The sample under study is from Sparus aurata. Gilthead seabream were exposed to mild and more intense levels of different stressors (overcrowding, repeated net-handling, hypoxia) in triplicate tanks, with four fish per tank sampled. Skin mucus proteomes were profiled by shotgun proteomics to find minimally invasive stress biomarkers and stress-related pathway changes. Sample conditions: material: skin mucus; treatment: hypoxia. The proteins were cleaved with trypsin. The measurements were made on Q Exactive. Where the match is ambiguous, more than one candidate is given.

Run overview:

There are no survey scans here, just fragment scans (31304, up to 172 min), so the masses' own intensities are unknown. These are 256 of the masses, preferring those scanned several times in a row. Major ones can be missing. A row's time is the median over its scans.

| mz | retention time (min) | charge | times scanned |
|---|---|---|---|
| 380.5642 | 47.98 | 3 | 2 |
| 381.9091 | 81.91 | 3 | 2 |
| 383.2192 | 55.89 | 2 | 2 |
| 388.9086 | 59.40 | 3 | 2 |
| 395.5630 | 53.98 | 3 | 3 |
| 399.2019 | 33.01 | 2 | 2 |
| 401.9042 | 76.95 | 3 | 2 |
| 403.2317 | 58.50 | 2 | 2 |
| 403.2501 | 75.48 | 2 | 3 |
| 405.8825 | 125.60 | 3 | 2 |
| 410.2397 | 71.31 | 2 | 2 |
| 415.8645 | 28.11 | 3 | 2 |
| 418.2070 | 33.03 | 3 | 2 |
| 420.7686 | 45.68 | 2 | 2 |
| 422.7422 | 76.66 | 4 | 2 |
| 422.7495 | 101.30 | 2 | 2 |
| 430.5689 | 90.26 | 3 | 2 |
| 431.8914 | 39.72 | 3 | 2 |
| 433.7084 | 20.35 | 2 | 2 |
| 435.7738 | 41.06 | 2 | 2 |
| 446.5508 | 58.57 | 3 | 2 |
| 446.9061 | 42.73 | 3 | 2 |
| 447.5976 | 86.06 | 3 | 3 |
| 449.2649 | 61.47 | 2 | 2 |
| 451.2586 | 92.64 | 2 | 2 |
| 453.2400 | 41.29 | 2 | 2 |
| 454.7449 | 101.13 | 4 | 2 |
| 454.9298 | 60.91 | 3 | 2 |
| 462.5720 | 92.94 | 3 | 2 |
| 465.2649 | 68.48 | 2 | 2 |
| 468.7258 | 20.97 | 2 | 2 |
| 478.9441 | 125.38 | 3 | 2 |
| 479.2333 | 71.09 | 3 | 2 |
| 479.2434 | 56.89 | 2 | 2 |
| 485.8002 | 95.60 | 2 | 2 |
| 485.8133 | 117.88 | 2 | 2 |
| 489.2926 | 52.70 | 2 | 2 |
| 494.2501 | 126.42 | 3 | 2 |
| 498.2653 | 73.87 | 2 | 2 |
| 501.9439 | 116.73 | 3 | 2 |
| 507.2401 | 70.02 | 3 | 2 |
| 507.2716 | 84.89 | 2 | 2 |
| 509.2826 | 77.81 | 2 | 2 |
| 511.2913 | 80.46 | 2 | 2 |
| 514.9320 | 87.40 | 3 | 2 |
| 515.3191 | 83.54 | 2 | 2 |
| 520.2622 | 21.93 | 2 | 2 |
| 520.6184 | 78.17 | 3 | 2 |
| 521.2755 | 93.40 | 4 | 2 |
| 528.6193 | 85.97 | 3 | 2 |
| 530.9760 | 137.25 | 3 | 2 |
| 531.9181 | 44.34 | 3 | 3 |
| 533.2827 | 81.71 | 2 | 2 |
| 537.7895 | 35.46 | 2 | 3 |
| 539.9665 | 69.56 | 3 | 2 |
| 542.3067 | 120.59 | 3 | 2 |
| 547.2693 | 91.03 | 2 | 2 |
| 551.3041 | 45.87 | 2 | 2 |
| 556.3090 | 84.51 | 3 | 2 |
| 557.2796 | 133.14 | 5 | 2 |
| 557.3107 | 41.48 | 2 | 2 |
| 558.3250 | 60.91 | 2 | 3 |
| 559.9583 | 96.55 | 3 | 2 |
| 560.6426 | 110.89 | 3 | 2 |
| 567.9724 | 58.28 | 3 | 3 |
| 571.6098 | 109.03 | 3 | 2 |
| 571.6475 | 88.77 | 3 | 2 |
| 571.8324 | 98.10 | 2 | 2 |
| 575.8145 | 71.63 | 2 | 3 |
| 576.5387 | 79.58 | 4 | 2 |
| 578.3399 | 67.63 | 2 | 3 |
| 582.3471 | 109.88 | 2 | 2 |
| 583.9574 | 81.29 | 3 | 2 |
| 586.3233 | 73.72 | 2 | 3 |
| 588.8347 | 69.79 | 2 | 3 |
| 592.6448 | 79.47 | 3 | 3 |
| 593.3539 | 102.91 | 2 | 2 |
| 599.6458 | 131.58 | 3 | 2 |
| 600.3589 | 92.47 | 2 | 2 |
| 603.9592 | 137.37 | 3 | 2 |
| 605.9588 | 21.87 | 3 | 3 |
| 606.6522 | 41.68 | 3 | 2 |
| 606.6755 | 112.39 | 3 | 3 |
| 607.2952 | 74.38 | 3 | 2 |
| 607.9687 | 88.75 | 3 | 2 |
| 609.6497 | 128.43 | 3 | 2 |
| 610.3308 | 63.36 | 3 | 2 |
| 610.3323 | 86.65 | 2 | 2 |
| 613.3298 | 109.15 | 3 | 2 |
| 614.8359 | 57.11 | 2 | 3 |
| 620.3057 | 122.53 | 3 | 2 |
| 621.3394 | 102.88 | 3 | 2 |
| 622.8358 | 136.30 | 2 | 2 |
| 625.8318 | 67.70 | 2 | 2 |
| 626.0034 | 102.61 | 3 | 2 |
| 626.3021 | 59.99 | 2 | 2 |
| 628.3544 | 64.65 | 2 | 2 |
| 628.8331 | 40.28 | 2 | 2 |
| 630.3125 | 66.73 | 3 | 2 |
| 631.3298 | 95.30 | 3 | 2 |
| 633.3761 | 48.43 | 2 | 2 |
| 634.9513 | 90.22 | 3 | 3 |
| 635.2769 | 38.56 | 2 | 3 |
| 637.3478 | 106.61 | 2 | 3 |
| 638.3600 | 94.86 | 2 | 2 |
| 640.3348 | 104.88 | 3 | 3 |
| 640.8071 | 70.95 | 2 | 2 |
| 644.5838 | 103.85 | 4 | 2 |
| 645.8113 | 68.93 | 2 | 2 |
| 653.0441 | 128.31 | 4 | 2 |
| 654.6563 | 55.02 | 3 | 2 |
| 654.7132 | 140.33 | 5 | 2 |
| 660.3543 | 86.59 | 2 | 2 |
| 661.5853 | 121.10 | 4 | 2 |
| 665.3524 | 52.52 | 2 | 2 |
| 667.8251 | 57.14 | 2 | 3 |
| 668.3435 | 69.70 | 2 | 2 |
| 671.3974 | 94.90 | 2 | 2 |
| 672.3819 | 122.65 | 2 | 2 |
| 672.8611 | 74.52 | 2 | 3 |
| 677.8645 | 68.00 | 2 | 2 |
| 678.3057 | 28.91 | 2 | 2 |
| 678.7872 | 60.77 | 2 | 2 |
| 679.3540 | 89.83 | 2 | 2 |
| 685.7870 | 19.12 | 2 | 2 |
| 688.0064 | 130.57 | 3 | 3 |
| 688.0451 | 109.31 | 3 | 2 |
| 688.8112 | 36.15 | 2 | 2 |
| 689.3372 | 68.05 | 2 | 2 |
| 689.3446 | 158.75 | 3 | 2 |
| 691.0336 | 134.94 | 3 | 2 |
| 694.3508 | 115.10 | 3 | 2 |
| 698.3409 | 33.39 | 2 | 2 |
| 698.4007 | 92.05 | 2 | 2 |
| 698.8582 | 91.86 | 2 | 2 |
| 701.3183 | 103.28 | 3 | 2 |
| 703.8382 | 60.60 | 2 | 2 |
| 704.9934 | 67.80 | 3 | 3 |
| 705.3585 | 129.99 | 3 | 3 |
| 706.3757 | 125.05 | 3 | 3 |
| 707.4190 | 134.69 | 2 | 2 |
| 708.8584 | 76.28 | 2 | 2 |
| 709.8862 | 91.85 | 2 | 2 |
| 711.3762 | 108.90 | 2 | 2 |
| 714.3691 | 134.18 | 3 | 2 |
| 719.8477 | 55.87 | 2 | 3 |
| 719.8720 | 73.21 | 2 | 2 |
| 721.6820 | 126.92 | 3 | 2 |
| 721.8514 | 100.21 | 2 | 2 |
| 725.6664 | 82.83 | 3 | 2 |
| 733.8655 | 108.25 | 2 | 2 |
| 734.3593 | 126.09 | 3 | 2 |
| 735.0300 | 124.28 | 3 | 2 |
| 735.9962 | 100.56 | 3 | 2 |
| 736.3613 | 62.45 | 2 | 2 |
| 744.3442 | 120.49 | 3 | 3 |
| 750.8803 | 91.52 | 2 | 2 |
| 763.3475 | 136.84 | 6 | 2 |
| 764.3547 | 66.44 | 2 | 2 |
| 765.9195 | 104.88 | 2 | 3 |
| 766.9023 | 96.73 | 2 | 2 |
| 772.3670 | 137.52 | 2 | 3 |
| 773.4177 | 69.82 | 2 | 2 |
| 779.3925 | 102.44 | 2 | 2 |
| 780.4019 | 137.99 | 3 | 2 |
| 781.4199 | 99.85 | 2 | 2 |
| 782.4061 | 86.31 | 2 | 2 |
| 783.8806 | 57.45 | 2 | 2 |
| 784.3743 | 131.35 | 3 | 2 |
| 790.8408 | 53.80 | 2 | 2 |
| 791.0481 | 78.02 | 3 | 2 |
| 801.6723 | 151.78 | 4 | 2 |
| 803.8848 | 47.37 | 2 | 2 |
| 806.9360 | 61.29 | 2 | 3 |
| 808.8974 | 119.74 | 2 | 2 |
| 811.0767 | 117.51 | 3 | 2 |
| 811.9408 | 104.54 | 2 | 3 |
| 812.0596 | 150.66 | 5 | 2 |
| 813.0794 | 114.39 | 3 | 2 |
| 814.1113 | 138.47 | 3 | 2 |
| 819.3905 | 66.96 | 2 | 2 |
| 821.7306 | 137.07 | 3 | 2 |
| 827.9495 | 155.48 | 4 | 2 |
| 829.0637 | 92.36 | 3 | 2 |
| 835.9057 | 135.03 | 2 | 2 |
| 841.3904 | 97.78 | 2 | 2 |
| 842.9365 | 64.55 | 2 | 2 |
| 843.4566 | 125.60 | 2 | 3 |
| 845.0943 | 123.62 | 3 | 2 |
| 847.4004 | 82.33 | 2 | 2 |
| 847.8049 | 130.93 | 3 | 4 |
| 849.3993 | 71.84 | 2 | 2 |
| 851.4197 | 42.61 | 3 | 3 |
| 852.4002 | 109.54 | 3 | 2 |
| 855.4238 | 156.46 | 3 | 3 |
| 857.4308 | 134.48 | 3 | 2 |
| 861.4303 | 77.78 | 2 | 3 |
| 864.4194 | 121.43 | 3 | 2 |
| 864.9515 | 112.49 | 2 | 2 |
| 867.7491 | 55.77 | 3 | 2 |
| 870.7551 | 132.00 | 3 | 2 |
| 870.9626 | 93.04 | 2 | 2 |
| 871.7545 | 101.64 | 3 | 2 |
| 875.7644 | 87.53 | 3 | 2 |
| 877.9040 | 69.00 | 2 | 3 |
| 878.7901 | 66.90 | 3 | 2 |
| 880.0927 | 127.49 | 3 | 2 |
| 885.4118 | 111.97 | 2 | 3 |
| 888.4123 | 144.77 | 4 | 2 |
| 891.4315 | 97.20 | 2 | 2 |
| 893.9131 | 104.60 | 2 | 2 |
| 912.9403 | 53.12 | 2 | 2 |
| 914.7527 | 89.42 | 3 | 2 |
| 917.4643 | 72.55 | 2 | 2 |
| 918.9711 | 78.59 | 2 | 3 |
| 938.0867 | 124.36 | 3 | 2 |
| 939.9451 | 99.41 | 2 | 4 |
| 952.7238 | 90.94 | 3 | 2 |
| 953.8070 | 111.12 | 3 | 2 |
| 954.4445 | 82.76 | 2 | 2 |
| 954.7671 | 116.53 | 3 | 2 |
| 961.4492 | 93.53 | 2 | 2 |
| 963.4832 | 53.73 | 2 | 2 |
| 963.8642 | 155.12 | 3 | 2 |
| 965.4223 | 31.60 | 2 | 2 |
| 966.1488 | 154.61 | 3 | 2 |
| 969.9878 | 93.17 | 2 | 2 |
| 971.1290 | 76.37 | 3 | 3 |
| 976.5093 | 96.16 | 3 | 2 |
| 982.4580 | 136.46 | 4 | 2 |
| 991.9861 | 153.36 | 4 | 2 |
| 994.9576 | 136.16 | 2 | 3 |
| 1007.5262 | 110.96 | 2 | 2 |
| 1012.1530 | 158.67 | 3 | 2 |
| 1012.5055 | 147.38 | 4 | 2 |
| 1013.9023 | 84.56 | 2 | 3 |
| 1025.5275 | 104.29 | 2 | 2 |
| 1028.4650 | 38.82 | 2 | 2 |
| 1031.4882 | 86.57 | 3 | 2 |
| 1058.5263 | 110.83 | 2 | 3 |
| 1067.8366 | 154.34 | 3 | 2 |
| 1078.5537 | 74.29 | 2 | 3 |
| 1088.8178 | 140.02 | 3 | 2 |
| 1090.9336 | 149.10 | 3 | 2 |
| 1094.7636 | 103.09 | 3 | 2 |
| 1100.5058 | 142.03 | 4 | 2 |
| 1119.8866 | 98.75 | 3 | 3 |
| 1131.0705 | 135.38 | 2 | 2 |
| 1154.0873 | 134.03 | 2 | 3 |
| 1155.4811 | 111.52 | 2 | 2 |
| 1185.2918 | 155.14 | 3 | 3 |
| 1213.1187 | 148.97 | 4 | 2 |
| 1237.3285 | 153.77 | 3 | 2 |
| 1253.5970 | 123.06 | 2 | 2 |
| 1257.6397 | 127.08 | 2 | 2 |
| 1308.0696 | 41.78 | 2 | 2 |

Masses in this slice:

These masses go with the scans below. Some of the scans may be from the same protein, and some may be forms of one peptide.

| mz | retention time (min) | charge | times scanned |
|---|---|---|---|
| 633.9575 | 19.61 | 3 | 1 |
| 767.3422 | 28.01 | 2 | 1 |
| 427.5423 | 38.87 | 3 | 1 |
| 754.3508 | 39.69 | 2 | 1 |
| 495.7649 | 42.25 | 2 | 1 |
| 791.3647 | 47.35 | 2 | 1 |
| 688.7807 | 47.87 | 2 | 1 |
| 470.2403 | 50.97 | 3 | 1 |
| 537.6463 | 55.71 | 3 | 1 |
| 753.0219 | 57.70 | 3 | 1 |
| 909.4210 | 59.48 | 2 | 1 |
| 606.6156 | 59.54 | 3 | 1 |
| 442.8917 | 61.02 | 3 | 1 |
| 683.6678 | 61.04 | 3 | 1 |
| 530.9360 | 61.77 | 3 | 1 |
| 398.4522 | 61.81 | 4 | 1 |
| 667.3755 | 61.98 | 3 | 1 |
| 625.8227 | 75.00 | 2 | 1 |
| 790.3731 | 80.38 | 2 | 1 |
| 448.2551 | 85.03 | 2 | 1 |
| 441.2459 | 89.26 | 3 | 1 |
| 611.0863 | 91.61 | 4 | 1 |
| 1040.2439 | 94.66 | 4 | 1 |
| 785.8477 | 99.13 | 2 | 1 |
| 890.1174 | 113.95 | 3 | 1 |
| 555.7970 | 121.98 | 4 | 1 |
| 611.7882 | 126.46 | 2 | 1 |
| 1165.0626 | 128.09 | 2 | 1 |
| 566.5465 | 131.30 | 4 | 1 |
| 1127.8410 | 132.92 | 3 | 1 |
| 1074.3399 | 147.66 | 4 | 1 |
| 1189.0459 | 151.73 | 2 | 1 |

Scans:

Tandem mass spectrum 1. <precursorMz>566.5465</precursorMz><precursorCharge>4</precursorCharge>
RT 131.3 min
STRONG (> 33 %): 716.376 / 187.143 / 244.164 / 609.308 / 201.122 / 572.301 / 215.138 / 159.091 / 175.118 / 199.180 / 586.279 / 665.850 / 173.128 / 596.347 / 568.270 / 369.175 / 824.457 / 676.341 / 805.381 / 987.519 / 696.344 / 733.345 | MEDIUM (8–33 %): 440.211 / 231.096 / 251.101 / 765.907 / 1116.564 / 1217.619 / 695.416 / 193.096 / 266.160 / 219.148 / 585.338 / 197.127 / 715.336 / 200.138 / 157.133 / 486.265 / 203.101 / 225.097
Interpreted peaks:
- 244.164: y2+ +PK
- 596.347: y5+ +SHK
- 695.416: y6+ +V
- 824.457: y7+ +E
- 987.519: y8+ +Y
- 1116.564: y9+ +E
- 1217.619: y10+ +T
- 609.308: y10++
- 665.850: y11++ +L
- 716.376: y12++ +T
- 765.907: y13++ +V
- 586.279: b6+
- 733.345: b7+ +F
- 369.175: b4-NH3+
- 440.211: b5-NH3+
- 568.270: b6-H2O+
- 715.336: b7-H2O+
- 173.128: int SL-CO
- 187.143: int TL-CO
- 197.127: int TL-H2O
- 201.122: int SL
- 203.101: int TE-CO
- 215.138: int TL
- 225.097: int SH
- 231.096: int TE
- 266.160: int HK
Best match: QGSLAEFVTLTEYEVSHKPK, confident
From: NAD(P)H oxidoreductase RTN4IP1, mitochondrial (LOC115573975, A0A671WCM4)

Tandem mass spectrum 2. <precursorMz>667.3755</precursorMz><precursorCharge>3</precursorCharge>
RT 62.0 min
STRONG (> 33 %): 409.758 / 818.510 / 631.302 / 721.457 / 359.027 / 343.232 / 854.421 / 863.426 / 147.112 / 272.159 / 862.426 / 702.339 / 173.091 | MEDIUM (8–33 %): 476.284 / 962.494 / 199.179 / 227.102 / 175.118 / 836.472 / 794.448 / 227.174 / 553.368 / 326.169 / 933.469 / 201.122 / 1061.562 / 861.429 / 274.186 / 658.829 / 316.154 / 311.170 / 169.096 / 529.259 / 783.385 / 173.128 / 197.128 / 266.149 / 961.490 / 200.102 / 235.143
Interpreted peaks:
- 147.112: y1+ +K
- 343.232: y3+ +PV
- 553.368: y5+ +PI
- 721.457: y7+ +PA
- 818.510: y8+ +P
- 409.758: y8++
- 836.472: y16++
- 201.122: b2+ +IS
- 311.170: b3-H2O+
- 173.128: a2+
- 266.149: int APP
- 326.169: int PEV
- 476.284: int PPAPI
Best match: ISQPEVKEEAAPPAPIPVK, probable
From: Jupiter microtubule associated homolog 2 (JPT2, A0A671VQQ8)

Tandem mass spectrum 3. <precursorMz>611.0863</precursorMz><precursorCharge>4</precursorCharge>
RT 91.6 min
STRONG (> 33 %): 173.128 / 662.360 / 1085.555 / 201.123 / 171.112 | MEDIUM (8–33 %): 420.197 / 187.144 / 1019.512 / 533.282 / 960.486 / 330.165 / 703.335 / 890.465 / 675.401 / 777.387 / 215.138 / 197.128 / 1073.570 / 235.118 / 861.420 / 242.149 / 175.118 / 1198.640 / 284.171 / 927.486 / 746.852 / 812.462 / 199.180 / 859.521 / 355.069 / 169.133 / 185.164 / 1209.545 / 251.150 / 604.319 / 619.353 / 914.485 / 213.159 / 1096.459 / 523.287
Interpreted peaks:
- 284.171: y2+ +HK
- 812.462: y7+
- 927.486: y8+ +D
- 1085.555: y10+ +GT
- 1198.640: y11+ +I
- 171.112: b2+ +GL
- 242.149: b3+ +A
Best match: GLATQHPPTQVLIGTDSITNLHK, probable
From: Ubiquitin protein ligase E3 component n-recognin 4 (UBR4, A0A671TLH6)
Probably mixed in: SLELDPNLYR (2+, m/z 610.32): y1+ 175.118, b2+ 201.123, b3+ 330.165, y5+ 662.360, y6+ 777.387, y7+ 890.465, y8+ 1019.512

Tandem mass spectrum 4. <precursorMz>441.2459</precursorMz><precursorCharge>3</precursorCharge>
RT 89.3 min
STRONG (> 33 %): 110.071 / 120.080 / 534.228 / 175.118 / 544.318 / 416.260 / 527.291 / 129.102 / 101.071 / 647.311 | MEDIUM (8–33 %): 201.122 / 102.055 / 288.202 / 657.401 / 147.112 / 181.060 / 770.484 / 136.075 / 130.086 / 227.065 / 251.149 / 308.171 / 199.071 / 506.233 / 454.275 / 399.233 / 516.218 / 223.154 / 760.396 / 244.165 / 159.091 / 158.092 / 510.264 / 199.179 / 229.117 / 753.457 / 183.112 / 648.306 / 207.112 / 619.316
Interpreted peaks:
- 175.118: y1+ +R
- 288.202: y2+ +I
- 416.260: y3+ +Q
- 544.318: y4+ +Q
- 657.401: y5+ +I
- 770.484: y6+ +L
- 454.275: y7++ +H
- 158.092: y1-NH3+
- 399.233: y3-NH3+
- 527.291: y4-NH3+
- 753.457: y6-NH3+
- 227.065: b2-H2O+
- 534.228: b5-H2O+
- 647.311: b6-H2O+
- 760.396: b7-H2O+
- 102.055: a1+
- 223.154: int LH-CO
- 251.149: int LH
- 308.171: int GLH
- 101.071: imm Q
- 110.071: imm H
Best match: EDGLHLIQQIR, confident
From: Ring finger protein 31 (RNF31, A0A671YEL0)

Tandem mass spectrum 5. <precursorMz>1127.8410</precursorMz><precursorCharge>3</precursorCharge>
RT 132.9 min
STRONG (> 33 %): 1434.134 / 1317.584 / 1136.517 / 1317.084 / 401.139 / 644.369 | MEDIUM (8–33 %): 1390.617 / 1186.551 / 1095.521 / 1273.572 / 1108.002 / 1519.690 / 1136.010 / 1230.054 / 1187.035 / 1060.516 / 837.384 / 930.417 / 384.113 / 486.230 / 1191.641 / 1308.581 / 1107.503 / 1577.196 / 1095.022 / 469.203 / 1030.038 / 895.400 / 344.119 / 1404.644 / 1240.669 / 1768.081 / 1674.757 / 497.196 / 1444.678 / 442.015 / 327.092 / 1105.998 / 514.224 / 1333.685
Interpreted peaks: none made
Best match: none found

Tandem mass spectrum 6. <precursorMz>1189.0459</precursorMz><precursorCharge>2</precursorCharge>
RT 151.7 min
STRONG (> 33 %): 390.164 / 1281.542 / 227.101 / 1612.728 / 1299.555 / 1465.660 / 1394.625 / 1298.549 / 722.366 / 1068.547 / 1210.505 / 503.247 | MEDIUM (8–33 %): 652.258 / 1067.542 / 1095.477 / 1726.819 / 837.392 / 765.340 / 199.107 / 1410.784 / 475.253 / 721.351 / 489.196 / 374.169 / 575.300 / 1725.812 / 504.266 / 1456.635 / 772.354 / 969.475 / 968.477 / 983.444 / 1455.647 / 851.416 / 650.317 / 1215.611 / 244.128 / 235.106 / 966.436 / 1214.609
Interpreted peaks:
- 504.266: y4+
- 575.300: y5+ +A
- 722.366: y6+ +F
- 837.392: y7+ +D
- 966.436: y8+ +E
- 1095.477: y9+ +E
- 1210.505: y10+ +D
- 1281.542: y11+ +A
- 1394.625: y12+ +I
- 1465.660: y13+ +A
- 1612.728: y14+ +F
- 1725.812: y15+ +I
- 489.196: b4+
- 652.258: b5+ +Y
- 765.340: b6+ +I
- 983.444: b8+ +FA
- 235.106: a2+
- 199.107: int PE-CO
- 227.101: int PE
- 374.169: int FPE
- 390.164: int PEY
- 503.247: int PEYI
- 650.317: int PEYIF
- 721.351: int PEYIFA
- 1726.819: y15+ M+1
Best match: DFPEYIFAIADEEDFADELK, confident
From: Protein disulfide-isomerase A4 (PDIA4, A0A671WKI0)

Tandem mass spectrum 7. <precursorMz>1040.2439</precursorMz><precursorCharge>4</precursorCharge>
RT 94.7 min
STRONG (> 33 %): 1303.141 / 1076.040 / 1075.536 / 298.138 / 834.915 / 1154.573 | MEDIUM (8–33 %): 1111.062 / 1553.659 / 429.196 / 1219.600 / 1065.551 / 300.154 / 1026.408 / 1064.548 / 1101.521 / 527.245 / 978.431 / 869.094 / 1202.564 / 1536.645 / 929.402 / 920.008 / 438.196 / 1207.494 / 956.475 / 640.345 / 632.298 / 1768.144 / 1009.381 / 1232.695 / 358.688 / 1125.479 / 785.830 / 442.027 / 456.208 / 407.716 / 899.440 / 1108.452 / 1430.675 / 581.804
Interpreted peaks:
- 834.915: y15++
- 899.440: y16++ +E
- 1075.536: y20++
- 1111.062: y21++ +A
- 1154.573: y22++ +S
- 1303.141: y25++ +PAE
- 869.094: y25+++
- 300.154: b3+ +ADL
- 429.196: b4+ +E
- 1553.659: b14+
- 1108.452: b10-H2O+
- 1536.645: b14-NH3+
- 298.138: int PAE
- 456.208: int PAESA
- 527.245: int PAESAA
- 1076.040: y20++ M+1
Best match: ADLEPQEDNNAQEVPAESAAPALEPQLAERPEESAATNR, possible
From: WD repeat-containing protein 44 (WDR44, A0A671YKR7), if the peptide is right

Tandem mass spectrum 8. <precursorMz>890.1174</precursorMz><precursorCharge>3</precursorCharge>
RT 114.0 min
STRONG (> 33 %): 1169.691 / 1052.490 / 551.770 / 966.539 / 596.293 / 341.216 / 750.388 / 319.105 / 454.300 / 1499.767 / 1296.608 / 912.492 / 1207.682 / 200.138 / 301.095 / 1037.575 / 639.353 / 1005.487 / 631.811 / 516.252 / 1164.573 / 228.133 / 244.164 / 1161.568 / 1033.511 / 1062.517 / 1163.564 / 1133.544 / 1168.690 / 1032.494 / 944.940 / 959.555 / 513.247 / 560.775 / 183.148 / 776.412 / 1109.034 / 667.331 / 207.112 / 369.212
Interpreted peaks:
- 639.353: y6+
- 776.412: y7+ +H
- 1033.511: y10+ +GAE
- 1161.568: y11+ +Q
- 1499.767: y15+
- 750.388: y15++
- 319.105: b3+ +C(+57.02)GT
- 301.095: b3-H2O+
- 513.247: b5-H2O+
- 341.216: int VIQ
- 454.300: int IVIQ
Best match: C(+57.02)GTIVIQYSFPAGIQGAEHPNPGVR, probable
From: E3 ubiquitin-protein ligase (LOC115584388, A0A671XR32)

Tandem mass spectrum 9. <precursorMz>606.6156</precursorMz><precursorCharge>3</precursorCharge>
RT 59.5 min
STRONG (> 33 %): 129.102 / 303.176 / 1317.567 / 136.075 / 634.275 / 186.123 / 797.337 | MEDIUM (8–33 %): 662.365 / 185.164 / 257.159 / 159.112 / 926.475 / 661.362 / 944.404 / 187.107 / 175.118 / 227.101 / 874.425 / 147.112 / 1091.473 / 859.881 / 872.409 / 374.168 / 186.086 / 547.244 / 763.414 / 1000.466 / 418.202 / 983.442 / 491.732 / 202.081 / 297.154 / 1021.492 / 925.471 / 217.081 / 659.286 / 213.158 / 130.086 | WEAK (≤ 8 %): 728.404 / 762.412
Interpreted peaks:
- 175.118: y1+ +R
- 303.176: y2+ +Q
- 418.202: y3+ +D
- 547.244: y4+ +E
- 634.275: y5+ +S
- 797.337: y6+ +Y
- 944.404: y7+ +F
- 1091.473: y8+ +F
- 1317.567: y10+ +PE
- 659.286: y10++
- 859.881: y14++
- 187.107: b2+ +VS
- 874.425: b8+
- 1021.492: b9+ +F
- 159.112: a2+
- 186.123: int GK
- 217.081: int SE
- 227.101: int PE
- 374.168: int PEF
- 136.075: imm Y
Best match: VSEGKPEFFYSEDQR, confident
From: Family with sequence similarity 83 member G (FAM83G, A0A671V3V3)

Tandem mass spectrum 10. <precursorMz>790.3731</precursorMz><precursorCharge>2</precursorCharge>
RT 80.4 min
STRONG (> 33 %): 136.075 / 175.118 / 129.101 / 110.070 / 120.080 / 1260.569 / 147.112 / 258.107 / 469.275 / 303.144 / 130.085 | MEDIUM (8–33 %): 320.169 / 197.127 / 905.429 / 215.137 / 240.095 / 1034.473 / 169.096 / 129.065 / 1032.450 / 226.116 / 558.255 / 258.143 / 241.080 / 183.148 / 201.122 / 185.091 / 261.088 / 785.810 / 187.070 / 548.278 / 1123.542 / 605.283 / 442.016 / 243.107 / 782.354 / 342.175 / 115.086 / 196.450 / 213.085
Interpreted peaks:
- 175.118: y1+ +R
- 548.278: y4+ +MIE
- 905.429: y7+ +VEE
- 1034.473: y8+ +E
- 1260.569: y10+ +PE
- 320.169: b2+ +YR
- 1032.450: b8+
- 303.144: b2-NH3+
- 136.075: imm Y
Best match: YRPEEVEEMIER, probable
From: Exocyst complex component 7 (EXOC7, A0A671XPM6)

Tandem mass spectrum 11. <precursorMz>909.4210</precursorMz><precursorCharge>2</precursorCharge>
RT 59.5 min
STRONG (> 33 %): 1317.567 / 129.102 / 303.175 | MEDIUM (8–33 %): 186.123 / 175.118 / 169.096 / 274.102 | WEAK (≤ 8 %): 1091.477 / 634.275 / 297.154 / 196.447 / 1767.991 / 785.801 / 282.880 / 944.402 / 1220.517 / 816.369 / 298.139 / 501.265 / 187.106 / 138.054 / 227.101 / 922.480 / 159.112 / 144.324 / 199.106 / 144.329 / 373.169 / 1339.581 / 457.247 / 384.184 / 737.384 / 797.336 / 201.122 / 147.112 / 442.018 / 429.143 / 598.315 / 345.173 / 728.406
Same neutral mass as scan 9, in a different charge state and at about the same time. Recurring here: scan 9's b2+, y1+, y2+, y5+, y6+, y7+, y8+ and y10+.
Interpreted peaks:
- 175.118: y1+ +R
- 303.175: y2+ +Q
- 634.275: y5+ +SED
- 797.336: y6+ +Y
- 944.402: y7+ +F
- 1091.477: y8+ +F
- 1220.517: y9+ +E
- 1317.567: y10+ +P
- 816.369: y13++ +EGK
- 187.106: b2+ +VS
- 373.169: b4+ +EG
- 501.265: b5+ +K
- 598.315: b6+ +P
- 169.096: b2-H2O+
- 298.139: b3-H2O+
- 159.112: a2+
- 345.173: a4+
- 186.123: int GK
- 199.106: int PE-CO
- 227.101: int PE
- 274.102: int SEG
Best match: VSEGKPEFFYSEDQR, confident
From: Family with sequence similarity 83 member G (FAM83G, A0A671V3V3)

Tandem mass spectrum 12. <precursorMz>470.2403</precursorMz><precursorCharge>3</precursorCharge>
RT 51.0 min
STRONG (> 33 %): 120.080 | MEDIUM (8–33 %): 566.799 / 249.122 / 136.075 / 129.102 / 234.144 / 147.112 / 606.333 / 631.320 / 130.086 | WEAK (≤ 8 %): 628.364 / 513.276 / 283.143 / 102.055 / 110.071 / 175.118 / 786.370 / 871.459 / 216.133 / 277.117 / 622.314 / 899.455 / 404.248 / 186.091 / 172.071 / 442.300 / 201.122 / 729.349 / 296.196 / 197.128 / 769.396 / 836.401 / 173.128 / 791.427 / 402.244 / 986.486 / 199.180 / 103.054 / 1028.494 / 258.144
Interpreted peaks:
- 147.112: y1+ +K
- 234.144: y2+ +S
- 404.248: y4+ +GL
- 566.799: y11++
- 631.320: y12++ +E
- 277.117: b2+ +FE
- 129.102: y1-H2O+
- 130.086: y1-NH3+
- 216.133: y2-H2O+
- 258.144: y5-H2O++
- 628.364: y6-H2O+
- 622.314: y12-H2O++
- 249.122: a2+
- 173.128: int LS-CO
- 201.122: int LS
- 102.055: imm E
- 120.080: imm F
Best match: FEGGDRTLEGLSK, probable
From: Protein disulfide-isomerase A4 (PDIA4, A0A671WKI0)

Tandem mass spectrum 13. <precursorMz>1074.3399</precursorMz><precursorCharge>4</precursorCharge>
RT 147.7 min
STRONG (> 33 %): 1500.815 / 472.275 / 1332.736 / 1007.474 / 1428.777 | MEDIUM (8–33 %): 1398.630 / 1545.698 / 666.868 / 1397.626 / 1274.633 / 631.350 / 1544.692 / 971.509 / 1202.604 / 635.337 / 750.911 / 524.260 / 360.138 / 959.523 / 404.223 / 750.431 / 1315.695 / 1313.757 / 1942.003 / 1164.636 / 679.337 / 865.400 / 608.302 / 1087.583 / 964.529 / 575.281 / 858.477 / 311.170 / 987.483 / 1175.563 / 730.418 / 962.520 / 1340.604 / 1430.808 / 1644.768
Interpreted peaks:
- 404.223: y3+ +TQR
- 631.350: y5+ +NL
- 730.418: y6+ +V
- 858.477: y7+ +Q
- 959.523: y8+ +T
- 1087.583: y9+ +Q
- 1202.604: y10+ +D
- 1315.695: y11+ +L
- 1942.003: y17+
- 971.509: y17++
- 1313.757: b12+
- 1428.777: b13+ +D
- 962.520: b19-NH3++
Best match: LVYRPNLTGTVVDPASGLSLVSLPSPTMLLDQTQVNLTQR, probable
From: Interferon regulatory factor 3 (irf3, A0A671YGR0)

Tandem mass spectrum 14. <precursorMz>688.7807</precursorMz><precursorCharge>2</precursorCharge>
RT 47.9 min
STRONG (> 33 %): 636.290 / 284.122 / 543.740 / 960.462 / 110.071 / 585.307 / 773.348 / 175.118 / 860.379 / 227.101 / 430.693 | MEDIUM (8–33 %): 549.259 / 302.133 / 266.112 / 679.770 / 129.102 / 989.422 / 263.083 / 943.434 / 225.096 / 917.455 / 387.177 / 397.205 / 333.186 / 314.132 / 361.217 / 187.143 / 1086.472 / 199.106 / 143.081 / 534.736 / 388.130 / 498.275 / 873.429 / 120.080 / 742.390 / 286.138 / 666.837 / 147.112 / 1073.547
Interpreted peaks:
- 175.118: y1+ +R
- 333.186: y3+ +AS
- 549.259: y5+ +SE
- 636.290: y6+ +S
- 773.348: y7+ +H
- 387.177: y7++
- 860.379: y8+ +S
- 430.693: y8++
- 989.422: y9+ +E
- 1086.472: y10+ +P
- 543.740: y10++
- 388.130: b3+ +C(+39.99)FP
- 534.736: y10-H2O++
- 263.083: a2+
- 679.770: parent-H2O++
- 199.106: int PE-CO
- 225.096: int SH
- 227.101: int PE
- 314.132: int PES
- 110.071: imm H
- 120.080: imm F
Best match: C(+39.99)FPESHSSEASR, likely
From: Bleomycin hydrolase (BLMH, A0A671WMG5), if the peptide is right

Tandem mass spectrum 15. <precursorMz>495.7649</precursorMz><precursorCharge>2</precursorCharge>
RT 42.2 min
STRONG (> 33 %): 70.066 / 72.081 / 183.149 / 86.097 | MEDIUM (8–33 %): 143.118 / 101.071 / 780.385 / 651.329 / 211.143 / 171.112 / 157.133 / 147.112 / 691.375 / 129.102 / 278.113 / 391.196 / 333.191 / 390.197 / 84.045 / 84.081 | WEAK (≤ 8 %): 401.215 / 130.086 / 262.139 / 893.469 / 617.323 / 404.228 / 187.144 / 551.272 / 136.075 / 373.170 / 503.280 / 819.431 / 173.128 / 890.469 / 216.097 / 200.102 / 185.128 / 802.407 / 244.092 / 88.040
Interpreted peaks:
- 147.112: y1+ +K
- 262.139: y2+ +D
- 390.197: y3+ +Q
- 503.280: y4+ +I
- 617.323: y5+ +N
- 780.385: y6+ +Y
- 893.469: y7+ +L
- 211.143: b2+ +PL
- 129.102: y1-H2O+
- 130.086: y1-NH3+
- 373.170: y3-NH3+
- 183.149: a2+
- 216.097: int QD-CO
- 244.092: int QD
- 278.113: int YN
- 391.196: int LYN
- 70.066: imm P
- 84.045: imm Q-NH3
- 84.081: imm K-NH3
- 86.097: imm L/I
- 88.040: imm D
- 101.071: imm Q
- 136.075: imm Y
Best match: PLYNIQDK, confident
From: Bleomycin hydrolase (BLMH, A0A671WMG5)

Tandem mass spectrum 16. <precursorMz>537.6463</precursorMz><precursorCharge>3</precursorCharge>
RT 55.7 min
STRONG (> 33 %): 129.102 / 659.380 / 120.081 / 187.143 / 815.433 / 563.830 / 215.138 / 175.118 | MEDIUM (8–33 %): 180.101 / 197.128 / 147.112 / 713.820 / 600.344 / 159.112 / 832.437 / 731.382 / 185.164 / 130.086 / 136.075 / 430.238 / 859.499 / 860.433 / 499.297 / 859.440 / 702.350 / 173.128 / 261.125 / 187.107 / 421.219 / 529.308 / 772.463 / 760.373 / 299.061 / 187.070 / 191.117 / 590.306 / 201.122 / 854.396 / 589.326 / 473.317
Interpreted peaks:
- 175.118: y1+ +R
- 473.317: y4+ +VAK
- 659.380: y6+ +GE
- 772.463: y7+ +I
- 859.499: y8+ +S
- 563.830: y11++ +PGL
Best match: VKGEAPGLSIGEVAKR, probable
From: High mobility group-T protein-like (LOC115594324, A0A671YGC2)

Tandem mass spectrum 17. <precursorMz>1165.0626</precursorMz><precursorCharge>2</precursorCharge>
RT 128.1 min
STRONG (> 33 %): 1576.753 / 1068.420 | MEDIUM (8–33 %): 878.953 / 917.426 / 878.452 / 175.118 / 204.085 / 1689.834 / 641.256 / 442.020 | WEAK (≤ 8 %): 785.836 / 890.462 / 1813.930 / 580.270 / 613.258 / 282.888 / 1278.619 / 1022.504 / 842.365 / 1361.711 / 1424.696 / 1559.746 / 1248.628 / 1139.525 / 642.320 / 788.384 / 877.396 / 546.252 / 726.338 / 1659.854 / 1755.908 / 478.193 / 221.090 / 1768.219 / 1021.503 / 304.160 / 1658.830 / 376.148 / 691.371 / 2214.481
Interpreted peaks:
- 175.118: y1+ +R
- 691.371: y6+
- 890.462: y8+ +AQ
- 1021.503: y9+ +M
- 1248.628: y11+ +NI
- 1361.711: y12+ +L
- 1658.830: y15+ +PAE
- 1755.908: y16+ +P
- 878.452: y16++
- 878.953: y16++ M+1
Best match: GWASDGPPAELNIMAQSTSIQR, probable
From: Ubiquitin protein ligase E3 component n-recognin 4 (UBR4, A0A671TLH6)

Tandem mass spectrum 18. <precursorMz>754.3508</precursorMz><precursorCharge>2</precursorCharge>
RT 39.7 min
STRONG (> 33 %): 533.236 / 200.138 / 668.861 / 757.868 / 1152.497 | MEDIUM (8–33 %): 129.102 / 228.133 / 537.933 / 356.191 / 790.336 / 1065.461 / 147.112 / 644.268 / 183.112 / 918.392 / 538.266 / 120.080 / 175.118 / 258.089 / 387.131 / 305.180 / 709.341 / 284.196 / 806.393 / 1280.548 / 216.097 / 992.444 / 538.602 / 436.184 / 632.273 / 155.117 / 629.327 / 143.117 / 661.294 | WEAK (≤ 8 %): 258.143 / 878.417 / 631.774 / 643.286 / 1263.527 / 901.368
Interpreted peaks:
- 147.112: y1+ +K
- 436.184: y3+ +C(+57.02)E
- 533.236: y4+ +P
- 661.294: y5+ +Q
- 790.336: y6+ +E
- 918.392: y7+ +Q
- 1065.461: y8+ +F
- 1152.497: y9+ +S
- 1280.548: y10+ +Q
- 228.133: b2+ +NL
- 356.191: b3+ +Q
- 129.102: y1-H2O+
- 258.143: y2-H2O+
- 643.286: y5-H2O+
- 644.268: y5-NH3+
- 901.368: y7-NH3+
- 1263.527: y10-NH3+
- 631.774: y10-H2O++
- 200.138: a2+
- 216.097: int QS
- 258.089: int PC(+57.02)
- 387.131: int PC(+57.02)E
- 120.080: imm F
- 632.273: y10-H2O++ M+1
Best match: NLQSFQEQPC(+57.02)EK, probable
From: Ubiquitin protein ligase E3 component n-recognin 4 (UBR4, A0A671TLH6)

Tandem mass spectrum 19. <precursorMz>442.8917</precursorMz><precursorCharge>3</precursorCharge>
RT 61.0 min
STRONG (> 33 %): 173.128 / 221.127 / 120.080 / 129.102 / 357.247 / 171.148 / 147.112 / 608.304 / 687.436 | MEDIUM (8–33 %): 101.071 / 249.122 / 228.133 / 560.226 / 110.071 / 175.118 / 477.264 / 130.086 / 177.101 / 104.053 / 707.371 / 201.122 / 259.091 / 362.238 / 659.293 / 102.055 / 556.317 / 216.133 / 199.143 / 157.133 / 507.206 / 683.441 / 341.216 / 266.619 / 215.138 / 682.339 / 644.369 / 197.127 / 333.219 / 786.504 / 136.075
Interpreted peaks:
- 147.112: y1+ +K
- 362.238: y3+ +SK
- 477.264: y4+ +D
- 608.304: y5+ +M
- 707.371: y6+ +V
- 249.122: b2+ +TF
- 507.206: b4+ +EE
- 129.102: y1-H2O+
- 130.086: y1-NH3+
- 221.127: a2+
- 102.055: imm E
- 104.053: imm M
- 120.080: imm F
Best match: TFEEIVMDSKK, confident
From: Protein disulfide-isomerase A4 (PDIA4, A0A671WKI0)

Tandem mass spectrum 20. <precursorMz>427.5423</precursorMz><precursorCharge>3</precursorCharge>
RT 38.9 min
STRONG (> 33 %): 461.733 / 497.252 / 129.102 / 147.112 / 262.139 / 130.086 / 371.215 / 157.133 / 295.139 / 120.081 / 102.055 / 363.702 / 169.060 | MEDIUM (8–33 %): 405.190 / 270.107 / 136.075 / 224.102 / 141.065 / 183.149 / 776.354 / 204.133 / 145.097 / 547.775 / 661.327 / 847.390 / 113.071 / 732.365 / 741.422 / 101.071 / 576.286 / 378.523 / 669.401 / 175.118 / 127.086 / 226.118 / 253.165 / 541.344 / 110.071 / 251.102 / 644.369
Interpreted peaks:
- 147.112: y1+ +K
- 262.139: y2+ +D
- 405.190: y6++
- 461.733: y7++ +L
- 497.252: y8++ +A
- 547.775: y9++ +T
- 576.286: y10++ +G
- 129.102: y1-H2O+
- 130.086: y1-NH3+
- 169.060: b2-H2O+
- 270.107: b3-H2O+
- 102.055: a1+
- 120.081: imm F
Best match: EGTALRDFEDK, confident
From: Arachidonate lipoxygenase 3 (A0A671X3Q8)

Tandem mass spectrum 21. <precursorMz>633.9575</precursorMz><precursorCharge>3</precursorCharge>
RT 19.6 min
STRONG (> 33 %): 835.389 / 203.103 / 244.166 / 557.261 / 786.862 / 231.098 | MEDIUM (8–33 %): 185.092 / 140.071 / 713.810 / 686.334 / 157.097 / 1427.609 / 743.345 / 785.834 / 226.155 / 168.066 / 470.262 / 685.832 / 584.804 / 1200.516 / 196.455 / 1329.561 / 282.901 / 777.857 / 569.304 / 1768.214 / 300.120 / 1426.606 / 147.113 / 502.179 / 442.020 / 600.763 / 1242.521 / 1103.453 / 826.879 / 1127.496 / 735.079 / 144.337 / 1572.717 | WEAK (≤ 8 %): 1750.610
Interpreted peaks:
- 147.113: y1+ +K
- 244.166: y2+ +P
- 470.262: y4+ +PE
- 584.804: y10++
- 685.832: y12++ +SD
- 743.345: y13++ +D
- 1572.717: y14+ +S
- 786.862: y14++
- 835.389: y15++ +P
- 557.261: y15+++
- 231.098: b2+ +TE
- 226.155: y2-H2O+
- 777.857: y14-H2O++
- 826.879: y15-NH3++
- 203.103: a2+
- 157.097: int PS-CO
- 185.092: int PS
- 300.120: int PSD
- 502.179: int PSDSD
- 686.334: y12++ M+1
Best match: TEPSDSDTSQRPEPEPK, confident
From: PH domain-containing protein (A0A671Y2C9)

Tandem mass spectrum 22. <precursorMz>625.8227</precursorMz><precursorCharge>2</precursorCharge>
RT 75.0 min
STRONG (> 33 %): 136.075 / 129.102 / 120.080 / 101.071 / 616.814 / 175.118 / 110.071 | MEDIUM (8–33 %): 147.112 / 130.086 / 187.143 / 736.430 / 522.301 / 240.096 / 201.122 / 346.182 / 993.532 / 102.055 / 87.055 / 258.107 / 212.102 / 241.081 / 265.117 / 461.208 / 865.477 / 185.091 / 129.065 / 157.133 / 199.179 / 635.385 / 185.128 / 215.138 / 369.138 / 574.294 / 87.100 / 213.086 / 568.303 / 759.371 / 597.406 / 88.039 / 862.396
Interpreted peaks:
- 175.118: y1+ +R
- 522.301: y4+ +SFI
- 635.385: y5+ +L
- 736.430: y6+ +T
- 865.477: y7+ +E
- 993.532: y8+ +Q
- 258.107: b2+ +QE
- 240.096: b2-H2O+
- 241.081: b2-NH3+
- 369.138: b3-NH3+
- 101.071: a1+
- 616.814: parent-H2O++
- 102.055: imm E
- 120.080: imm F
Best match: QEQETLSFIR, confident
From: Exocyst complex component 7 (EXOC7, A0A671XPM6)
Probably mixed in: YEPSNYGAAYNAIDGNR (3+, m/z 625.61): y3+ 346.182, y4+ 461.208, y5+ 574.294, y7+ 759.371

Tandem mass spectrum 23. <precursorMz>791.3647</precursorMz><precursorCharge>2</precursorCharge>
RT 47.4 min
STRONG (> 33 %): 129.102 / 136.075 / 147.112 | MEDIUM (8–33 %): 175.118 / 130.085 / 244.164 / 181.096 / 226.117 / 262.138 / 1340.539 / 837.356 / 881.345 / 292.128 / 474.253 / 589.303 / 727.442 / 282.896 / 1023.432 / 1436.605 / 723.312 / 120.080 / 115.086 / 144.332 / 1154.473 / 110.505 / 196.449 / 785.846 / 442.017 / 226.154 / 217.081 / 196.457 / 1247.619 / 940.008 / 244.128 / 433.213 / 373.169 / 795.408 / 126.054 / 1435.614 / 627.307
Interpreted peaks:
- 147.112: y1+ +K
- 262.138: y2+ +D
- 723.312: y7+
- 837.356: y8+ +N
- 1023.432: y9+ +W
- 1154.473: y10+ +M
- 1340.539: y12+ +GE
- 1435.614: b13+
- 129.102: y1-H2O+
- 130.085: y1-NH3+
- 244.128: y2-H2O+
- 373.169: y3-H2O+
- 1436.605: y13-NH3+
Best match: KLGEMWNSSSAEDK, confident
From: a variant or close relative of High mobility group-T protein-like (LOC115594324, A0A671YGC2)

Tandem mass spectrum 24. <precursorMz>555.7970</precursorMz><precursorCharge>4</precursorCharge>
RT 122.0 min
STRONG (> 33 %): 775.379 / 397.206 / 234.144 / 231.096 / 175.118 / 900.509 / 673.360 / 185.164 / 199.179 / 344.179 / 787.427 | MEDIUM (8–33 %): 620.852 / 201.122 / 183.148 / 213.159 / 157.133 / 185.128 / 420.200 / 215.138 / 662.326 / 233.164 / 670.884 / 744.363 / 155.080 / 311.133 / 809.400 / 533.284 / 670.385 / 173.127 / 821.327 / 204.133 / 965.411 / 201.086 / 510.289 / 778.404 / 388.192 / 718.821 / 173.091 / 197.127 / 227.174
Interpreted peaks:
- 775.379: y6+
- 388.192: y6++
- 510.289: y13+++
- 185.128: b2+ +LA
- 157.133: a2+
Best match: LAQSEYALLTEIIPEHHQK, possible
From: Exocyst complex component 7 (EXOC7, A0A671XPM6), if the peptide is right

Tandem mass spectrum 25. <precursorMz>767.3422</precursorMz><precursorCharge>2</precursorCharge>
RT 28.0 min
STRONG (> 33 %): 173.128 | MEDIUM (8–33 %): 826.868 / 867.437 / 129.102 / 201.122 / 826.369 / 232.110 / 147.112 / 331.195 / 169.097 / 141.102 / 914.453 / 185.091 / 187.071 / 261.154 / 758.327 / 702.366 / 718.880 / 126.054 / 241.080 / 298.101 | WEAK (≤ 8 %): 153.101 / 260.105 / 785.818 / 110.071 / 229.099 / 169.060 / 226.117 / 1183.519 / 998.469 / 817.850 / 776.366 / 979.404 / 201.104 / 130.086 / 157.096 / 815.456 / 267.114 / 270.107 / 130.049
Interpreted peaks:
- 867.437: y8+
- 998.469: y9+ +M
- 758.327: parent-H2O++
Best match: EMSSTMPGGQQPQR, possible
From: polynucleotide adenylyltransferase (PAPOLG, A0A671VLF1), if the peptide is right

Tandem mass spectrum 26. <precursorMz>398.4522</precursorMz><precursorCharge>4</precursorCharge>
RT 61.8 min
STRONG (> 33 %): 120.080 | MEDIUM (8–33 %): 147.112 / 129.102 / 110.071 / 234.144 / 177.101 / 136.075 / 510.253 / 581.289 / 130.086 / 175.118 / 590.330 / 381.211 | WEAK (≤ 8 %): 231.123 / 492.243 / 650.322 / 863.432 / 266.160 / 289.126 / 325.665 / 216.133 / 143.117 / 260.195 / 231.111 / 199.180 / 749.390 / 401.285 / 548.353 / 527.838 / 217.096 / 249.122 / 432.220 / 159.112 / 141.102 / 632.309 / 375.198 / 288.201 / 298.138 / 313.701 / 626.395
Interpreted peaks:
- 147.112: y1+ +K
- 234.144: y2+ +S
- 381.211: y3+ +F
- 510.253: y4+ +E
- 581.289: y5+ +A
- 266.160: b2+ +KH
- 650.322: b6+
- 325.665: b6++
- 749.390: b7+ +V
- 375.198: b7++
- 863.432: b8+ +N
- 432.220: b8++
- 129.102: y1-H2O+
- 130.086: y1-NH3+
- 216.133: y2-H2O+
- 492.243: y4-H2O+
- 632.309: b6-H2O+
- 298.138: int PEA
- 110.071: imm H
- 120.080: imm F
Best match: KHPEASVNFAEFSK, confident
From: High mobility group-T protein-like (LOC115594324, A0A671YGC2)

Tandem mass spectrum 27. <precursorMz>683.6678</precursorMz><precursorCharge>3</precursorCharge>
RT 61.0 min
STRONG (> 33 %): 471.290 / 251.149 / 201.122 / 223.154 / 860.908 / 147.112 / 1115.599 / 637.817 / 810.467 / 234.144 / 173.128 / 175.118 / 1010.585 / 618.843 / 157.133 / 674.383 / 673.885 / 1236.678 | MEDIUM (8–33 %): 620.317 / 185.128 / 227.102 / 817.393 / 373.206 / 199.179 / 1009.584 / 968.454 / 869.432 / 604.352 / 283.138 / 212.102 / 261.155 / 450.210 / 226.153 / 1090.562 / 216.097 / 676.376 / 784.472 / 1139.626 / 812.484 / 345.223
Interpreted peaks:
- 147.112: y1+ +K
- 234.144: y2+ +S
- 637.817: y11++
- 817.393: y14++ +MLD
- 860.908: y15++ +S
- 968.454: y17++ +SQ
- 201.122: b2+ +LS
- 173.128: a2+
Best match: LSQSMLDLREPSQSQDSK, probable
From: Family with sequence similarity 83 member G (FAM83G, A0A671V3V3)

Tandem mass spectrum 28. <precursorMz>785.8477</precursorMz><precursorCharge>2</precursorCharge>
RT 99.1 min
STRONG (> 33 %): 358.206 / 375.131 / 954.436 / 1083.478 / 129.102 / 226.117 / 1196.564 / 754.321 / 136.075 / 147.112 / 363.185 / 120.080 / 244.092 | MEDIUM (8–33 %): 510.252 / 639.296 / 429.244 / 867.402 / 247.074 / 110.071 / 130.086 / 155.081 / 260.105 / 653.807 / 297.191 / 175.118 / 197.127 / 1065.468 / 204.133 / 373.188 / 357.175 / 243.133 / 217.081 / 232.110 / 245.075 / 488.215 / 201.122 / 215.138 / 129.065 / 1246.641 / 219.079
Interpreted peaks:
- 147.112: y1+ +K
- 363.185: y3+ +SE
- 510.252: y4+ +F
- 639.296: y5+ +E
- 754.321: y6+ +D
- 867.402: y7+ +L
- 954.436: y8+ +S
- 1083.478: y9+ +E
- 1196.564: y10+ +L
- 247.074: b2+ +MD
- 375.131: b3+ +Q
- 488.215: b4+ +L
- 129.102: y1-H2O+
- 130.086: y1-NH3+
- 1065.468: y9-H2O+
- 653.807: y11-H2O++
- 219.079: a2+
- 201.122: int SL
- 215.138: int LE-CO
- 217.081: int ES
- 243.133: int LE
- 244.092: int DQ
- 245.075: int DE
- 357.175: int DQL
- 120.080: imm F
Best match: MDQLESLDEFSEK, confident
From: Family with sequence similarity 83 member G (FAM83G, A0A671V3V3)

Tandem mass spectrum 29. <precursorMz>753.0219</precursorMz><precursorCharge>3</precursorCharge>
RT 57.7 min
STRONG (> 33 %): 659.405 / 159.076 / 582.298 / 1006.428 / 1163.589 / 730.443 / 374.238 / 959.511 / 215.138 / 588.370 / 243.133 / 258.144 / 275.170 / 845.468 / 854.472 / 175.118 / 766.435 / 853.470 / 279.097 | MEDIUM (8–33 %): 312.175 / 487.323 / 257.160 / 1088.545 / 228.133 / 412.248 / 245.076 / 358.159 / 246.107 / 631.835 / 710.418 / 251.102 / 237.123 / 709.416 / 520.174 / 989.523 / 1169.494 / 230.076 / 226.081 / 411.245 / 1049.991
Interpreted peaks:
- 275.170: y2+ +QK
- 374.238: y3+ +V
- 487.323: y4+ +I
- 588.370: y5+ +T
- 659.405: y6+ +A
- 730.443: y7+ +A
- 845.468: y8+ +D
- 959.511: y9+ +N
- 1088.545: y10+ +E
- 1049.991: y19++
- 159.076: b2+ +SA
- 246.107: b3+ +S
- 1006.428: b10+
- 1169.494: b11+ +Y
- 257.160: y2-H2O+
- 258.144: y2-NH3+
- 215.138: int TI
- 228.133: int VQ
- 230.076: int ND
- 245.076: int ED
- 251.102: int DY-CO
- 279.097: int DY
Best match: SASTGTKEEDYENDAATIVQK, confident
From: Ubiquitin protein ligase E3 component n-recognin 4 (UBR4, A0A671TLH6)

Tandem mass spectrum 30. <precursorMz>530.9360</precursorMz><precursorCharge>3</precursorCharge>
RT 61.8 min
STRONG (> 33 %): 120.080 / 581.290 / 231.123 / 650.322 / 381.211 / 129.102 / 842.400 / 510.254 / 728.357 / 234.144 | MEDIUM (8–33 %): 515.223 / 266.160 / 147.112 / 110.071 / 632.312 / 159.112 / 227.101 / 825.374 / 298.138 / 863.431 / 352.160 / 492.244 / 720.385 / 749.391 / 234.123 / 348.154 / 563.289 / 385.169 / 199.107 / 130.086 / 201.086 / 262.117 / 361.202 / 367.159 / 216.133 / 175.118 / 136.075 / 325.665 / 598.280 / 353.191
Same neutral mass as scan 26, in a different charge state and at about the same time. The peaks in common include scan 26's b6++, b7+, b8+, y1+, y2+, y3+, y4+ and y5+.
Interpreted peaks:
- 147.112: y1+ +K
- 234.144: y2+ +S
- 381.211: y3+ +F
- 510.254: y4+ +E
- 581.290: y5+ +A
- 728.357: y6+ +F
- 842.400: y7+ +N
- 266.160: b2+ +KH
- 563.289: b5+ +PEA
- 650.322: b6+ +S
- 325.665: b6++
- 749.391: b7+ +V
- 863.431: b8+ +N
- 129.102: y1-H2O+
- 130.086: y1-NH3+
- 216.133: y2-H2O+
- 492.244: y4-H2O+
- 825.374: y7-NH3+
- 632.312: b6-H2O+
- 199.107: int PE-CO
- 201.086: int EA
- 227.101: int PE
- 234.123: int NF-CO
- 262.117: int NF
- 298.138: int PEA
- 348.154: int FAE
- 385.169: int PEAS
- 598.280: int PEASVN
- 110.071: imm H
- 120.080: imm F
Best match: KHPEASVNFAEFSK, confident
From: High mobility group-T protein-like (LOC115594324, A0A671YGC2)

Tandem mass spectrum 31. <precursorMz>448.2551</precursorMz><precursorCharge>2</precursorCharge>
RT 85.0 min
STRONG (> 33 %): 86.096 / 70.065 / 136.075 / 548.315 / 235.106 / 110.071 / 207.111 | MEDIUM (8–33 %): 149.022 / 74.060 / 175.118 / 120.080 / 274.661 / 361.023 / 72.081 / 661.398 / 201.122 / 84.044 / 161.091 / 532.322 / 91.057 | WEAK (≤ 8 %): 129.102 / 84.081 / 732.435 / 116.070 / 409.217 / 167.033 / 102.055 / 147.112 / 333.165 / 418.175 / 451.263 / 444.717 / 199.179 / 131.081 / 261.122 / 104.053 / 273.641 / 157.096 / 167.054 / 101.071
Interpreted peaks:
- 175.118: y1+ +R
- 451.263: y3+ +YL
- 548.315: y4+ +P
- 274.661: y4++
- 661.398: y5+ +L
- 732.435: y6+ +A
- 235.106: b2+ +YA
- 207.111: a2+
- 261.122: int PY
- 70.065: imm P
- 86.096: imm L/I
- 136.075: imm Y
Best match: YALPYLR, confident
From: 17-beta-hydroxysteroid dehydrogenase 14 (HSD17B14, A0A671X6V8)

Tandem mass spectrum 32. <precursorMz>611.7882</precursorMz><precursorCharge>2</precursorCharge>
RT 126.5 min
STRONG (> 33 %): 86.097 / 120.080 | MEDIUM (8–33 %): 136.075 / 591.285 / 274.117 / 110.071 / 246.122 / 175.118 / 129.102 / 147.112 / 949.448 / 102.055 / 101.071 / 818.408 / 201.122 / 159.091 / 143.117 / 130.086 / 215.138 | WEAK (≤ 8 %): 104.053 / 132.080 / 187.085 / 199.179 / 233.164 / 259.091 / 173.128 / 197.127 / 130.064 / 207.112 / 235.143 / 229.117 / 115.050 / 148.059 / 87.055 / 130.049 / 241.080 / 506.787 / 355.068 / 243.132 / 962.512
Interpreted peaks:
- 175.118: y1+ +R
- 591.285: y5+
- 818.408: y7+ +NL
- 949.448: y8+ +M
- 274.117: b2+ +SW
- 246.122: a2+
- 86.097: imm L/I
- 87.055: imm N
- 104.053: imm M
- 120.080: imm F
- 159.091: imm W
Best match: SWMNLPGFDR, probable
From: E3 ubiquitin-protein ligase (LOC115584388, A0A671XR32)

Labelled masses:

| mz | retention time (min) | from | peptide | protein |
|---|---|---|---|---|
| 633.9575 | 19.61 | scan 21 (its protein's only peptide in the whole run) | TEPSDSDTSQRPEPEPK | PH domain-containing protein (A0A671Y2C9) (rests on one peptide) |
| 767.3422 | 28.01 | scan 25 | EMSSTMPGGQQPQR (uncertain) | PAPOLG, if the peptide is right |
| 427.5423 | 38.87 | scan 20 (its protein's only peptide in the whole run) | EGTALRDFEDK | Arachidonate lipoxygenase 3 (A0A671X3Q8) (rests on one peptide) |
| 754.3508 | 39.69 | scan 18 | NLQSFQEQPC(+57.02)EK | UBR4 |
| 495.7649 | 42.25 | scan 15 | PLYNIQDK | BLMH |
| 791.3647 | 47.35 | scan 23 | KLGEMWNSSSAEDK | a variant or close relative of High mobility group-T protein-like (A0A671YGC2) |
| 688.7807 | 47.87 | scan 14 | C(+39.99)FPESHSSEASR (uncertain) | BLMH, if the peptide is right |
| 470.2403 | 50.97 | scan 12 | FEGGDRTLEGLSK | PDIA4 |
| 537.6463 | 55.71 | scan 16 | VKGEAPGLSIGEVAKR | High mobility group-T protein-like (A0A671YGC2) |
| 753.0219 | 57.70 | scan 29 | SASTGTKEEDYENDAATIVQK | UBR4 |
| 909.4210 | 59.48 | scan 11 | VSEGKPEFFYSEDQR | FAM83G |
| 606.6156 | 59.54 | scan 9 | VSEGKPEFFYSEDQR | FAM83G |
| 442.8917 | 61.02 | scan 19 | TFEEIVMDSKK | PDIA4 |
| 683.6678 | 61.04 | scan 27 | LSQSMLDLREPSQSQDSK | FAM83G |
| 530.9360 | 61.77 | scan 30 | KHPEASVNFAEFSK | High mobility group-T protein-like (A0A671YGC2) |
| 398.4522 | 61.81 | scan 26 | KHPEASVNFAEFSK | High mobility group-T protein-like (A0A671YGC2) |
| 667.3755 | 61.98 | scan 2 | ISQPEVKEEAAPPAPIPVK | JPT2 |
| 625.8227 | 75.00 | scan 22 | QEQETLSFIR | EXOC7 |
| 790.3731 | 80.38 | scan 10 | YRPEEVEEMIER | EXOC7 |
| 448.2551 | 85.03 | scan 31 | YALPYLR | HSD17B14 |
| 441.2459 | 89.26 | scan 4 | EDGLHLIQQIR | RNF31 |
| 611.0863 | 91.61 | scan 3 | GLATQHPPTQVLIGTDSITNLHK | UBR4 |
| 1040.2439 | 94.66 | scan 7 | ADLEPQEDNNAQEVPAESAAPALEPQLAERPEESAATNR (uncertain) | WDR44, if the peptide is right |
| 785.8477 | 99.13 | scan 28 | MDQLESLDEFSEK | FAM83G |
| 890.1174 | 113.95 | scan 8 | C(+57.02)GTIVIQYSFPAGIQGAEHPNPGVR | E3 ubiquitin-protein ligase (A0A671XR32) |
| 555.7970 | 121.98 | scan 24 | LAQSEYALLTEIIPEHHQK (uncertain) | EXOC7, if the peptide is right |
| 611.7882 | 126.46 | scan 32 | SWMNLPGFDR | E3 ubiquitin-protein ligase (A0A671XR32) |
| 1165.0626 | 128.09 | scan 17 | GWASDGPPAELNIMAQSTSIQR | UBR4 |
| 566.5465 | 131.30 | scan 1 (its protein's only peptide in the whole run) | QGSLAEFVTLTEYEVSHKPK | NAD(P)H oxidoreductase RTN4IP1, mitochondrial (A0A671WCM4) (rests on one peptide) |
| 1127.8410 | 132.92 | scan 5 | unlabelled | - |
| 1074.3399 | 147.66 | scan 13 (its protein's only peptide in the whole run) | LVYRPNLTGTVVDPASGLSLVSLPSPTMLLDQTQVNLTQR | irf3 (rests on one peptide) |
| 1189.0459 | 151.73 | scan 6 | DFPEYIFAIADEEDFADELK | PDIA4 |

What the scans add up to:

- Scans 3, 17, 18 and 29: 4 peptides of Ubiquitin protein ligase E3 component n-recognin 4 (UBR4, A0A671TLH6). These scans cover residues 340-360, 479-500, 4638-4660 and 4923-4934 of its 5093 residues.
- Scans 6, 12 and 19: 3 peptides of Protein disulfide-isomerase A4 (PDIA4, A0A671WKI0). These scans cover residues 439-458, 529-539 and 612-624 of its 640 residues.
- Scans 8 and 32: 2 peptides of E3 ubiquitin-protein ligase (LOC115584388, A0A671XR32). These scans cover residues 77-111 of its 259 residues.
- Scans 9, 11, 27 and 28: 3 peptides of Family with sequence similarity 83 member G (FAM83G, A0A671V3V3). These scans cover residues 18-32, 607-619 and 711-728 of its 871 residues.
- Scans 10 and 22: 2 peptides of Exocyst complex component 7 (EXOC7, A0A671XPM6). These scans cover residues 20-29 and 698-709 of its 715 residues. Scan 24 may belong here too.
- Scans 16, 23, 26 and 30: 3 peptides of High mobility group-T protein-like (LOC115594324, A0A671YGC2) or of its close relatives.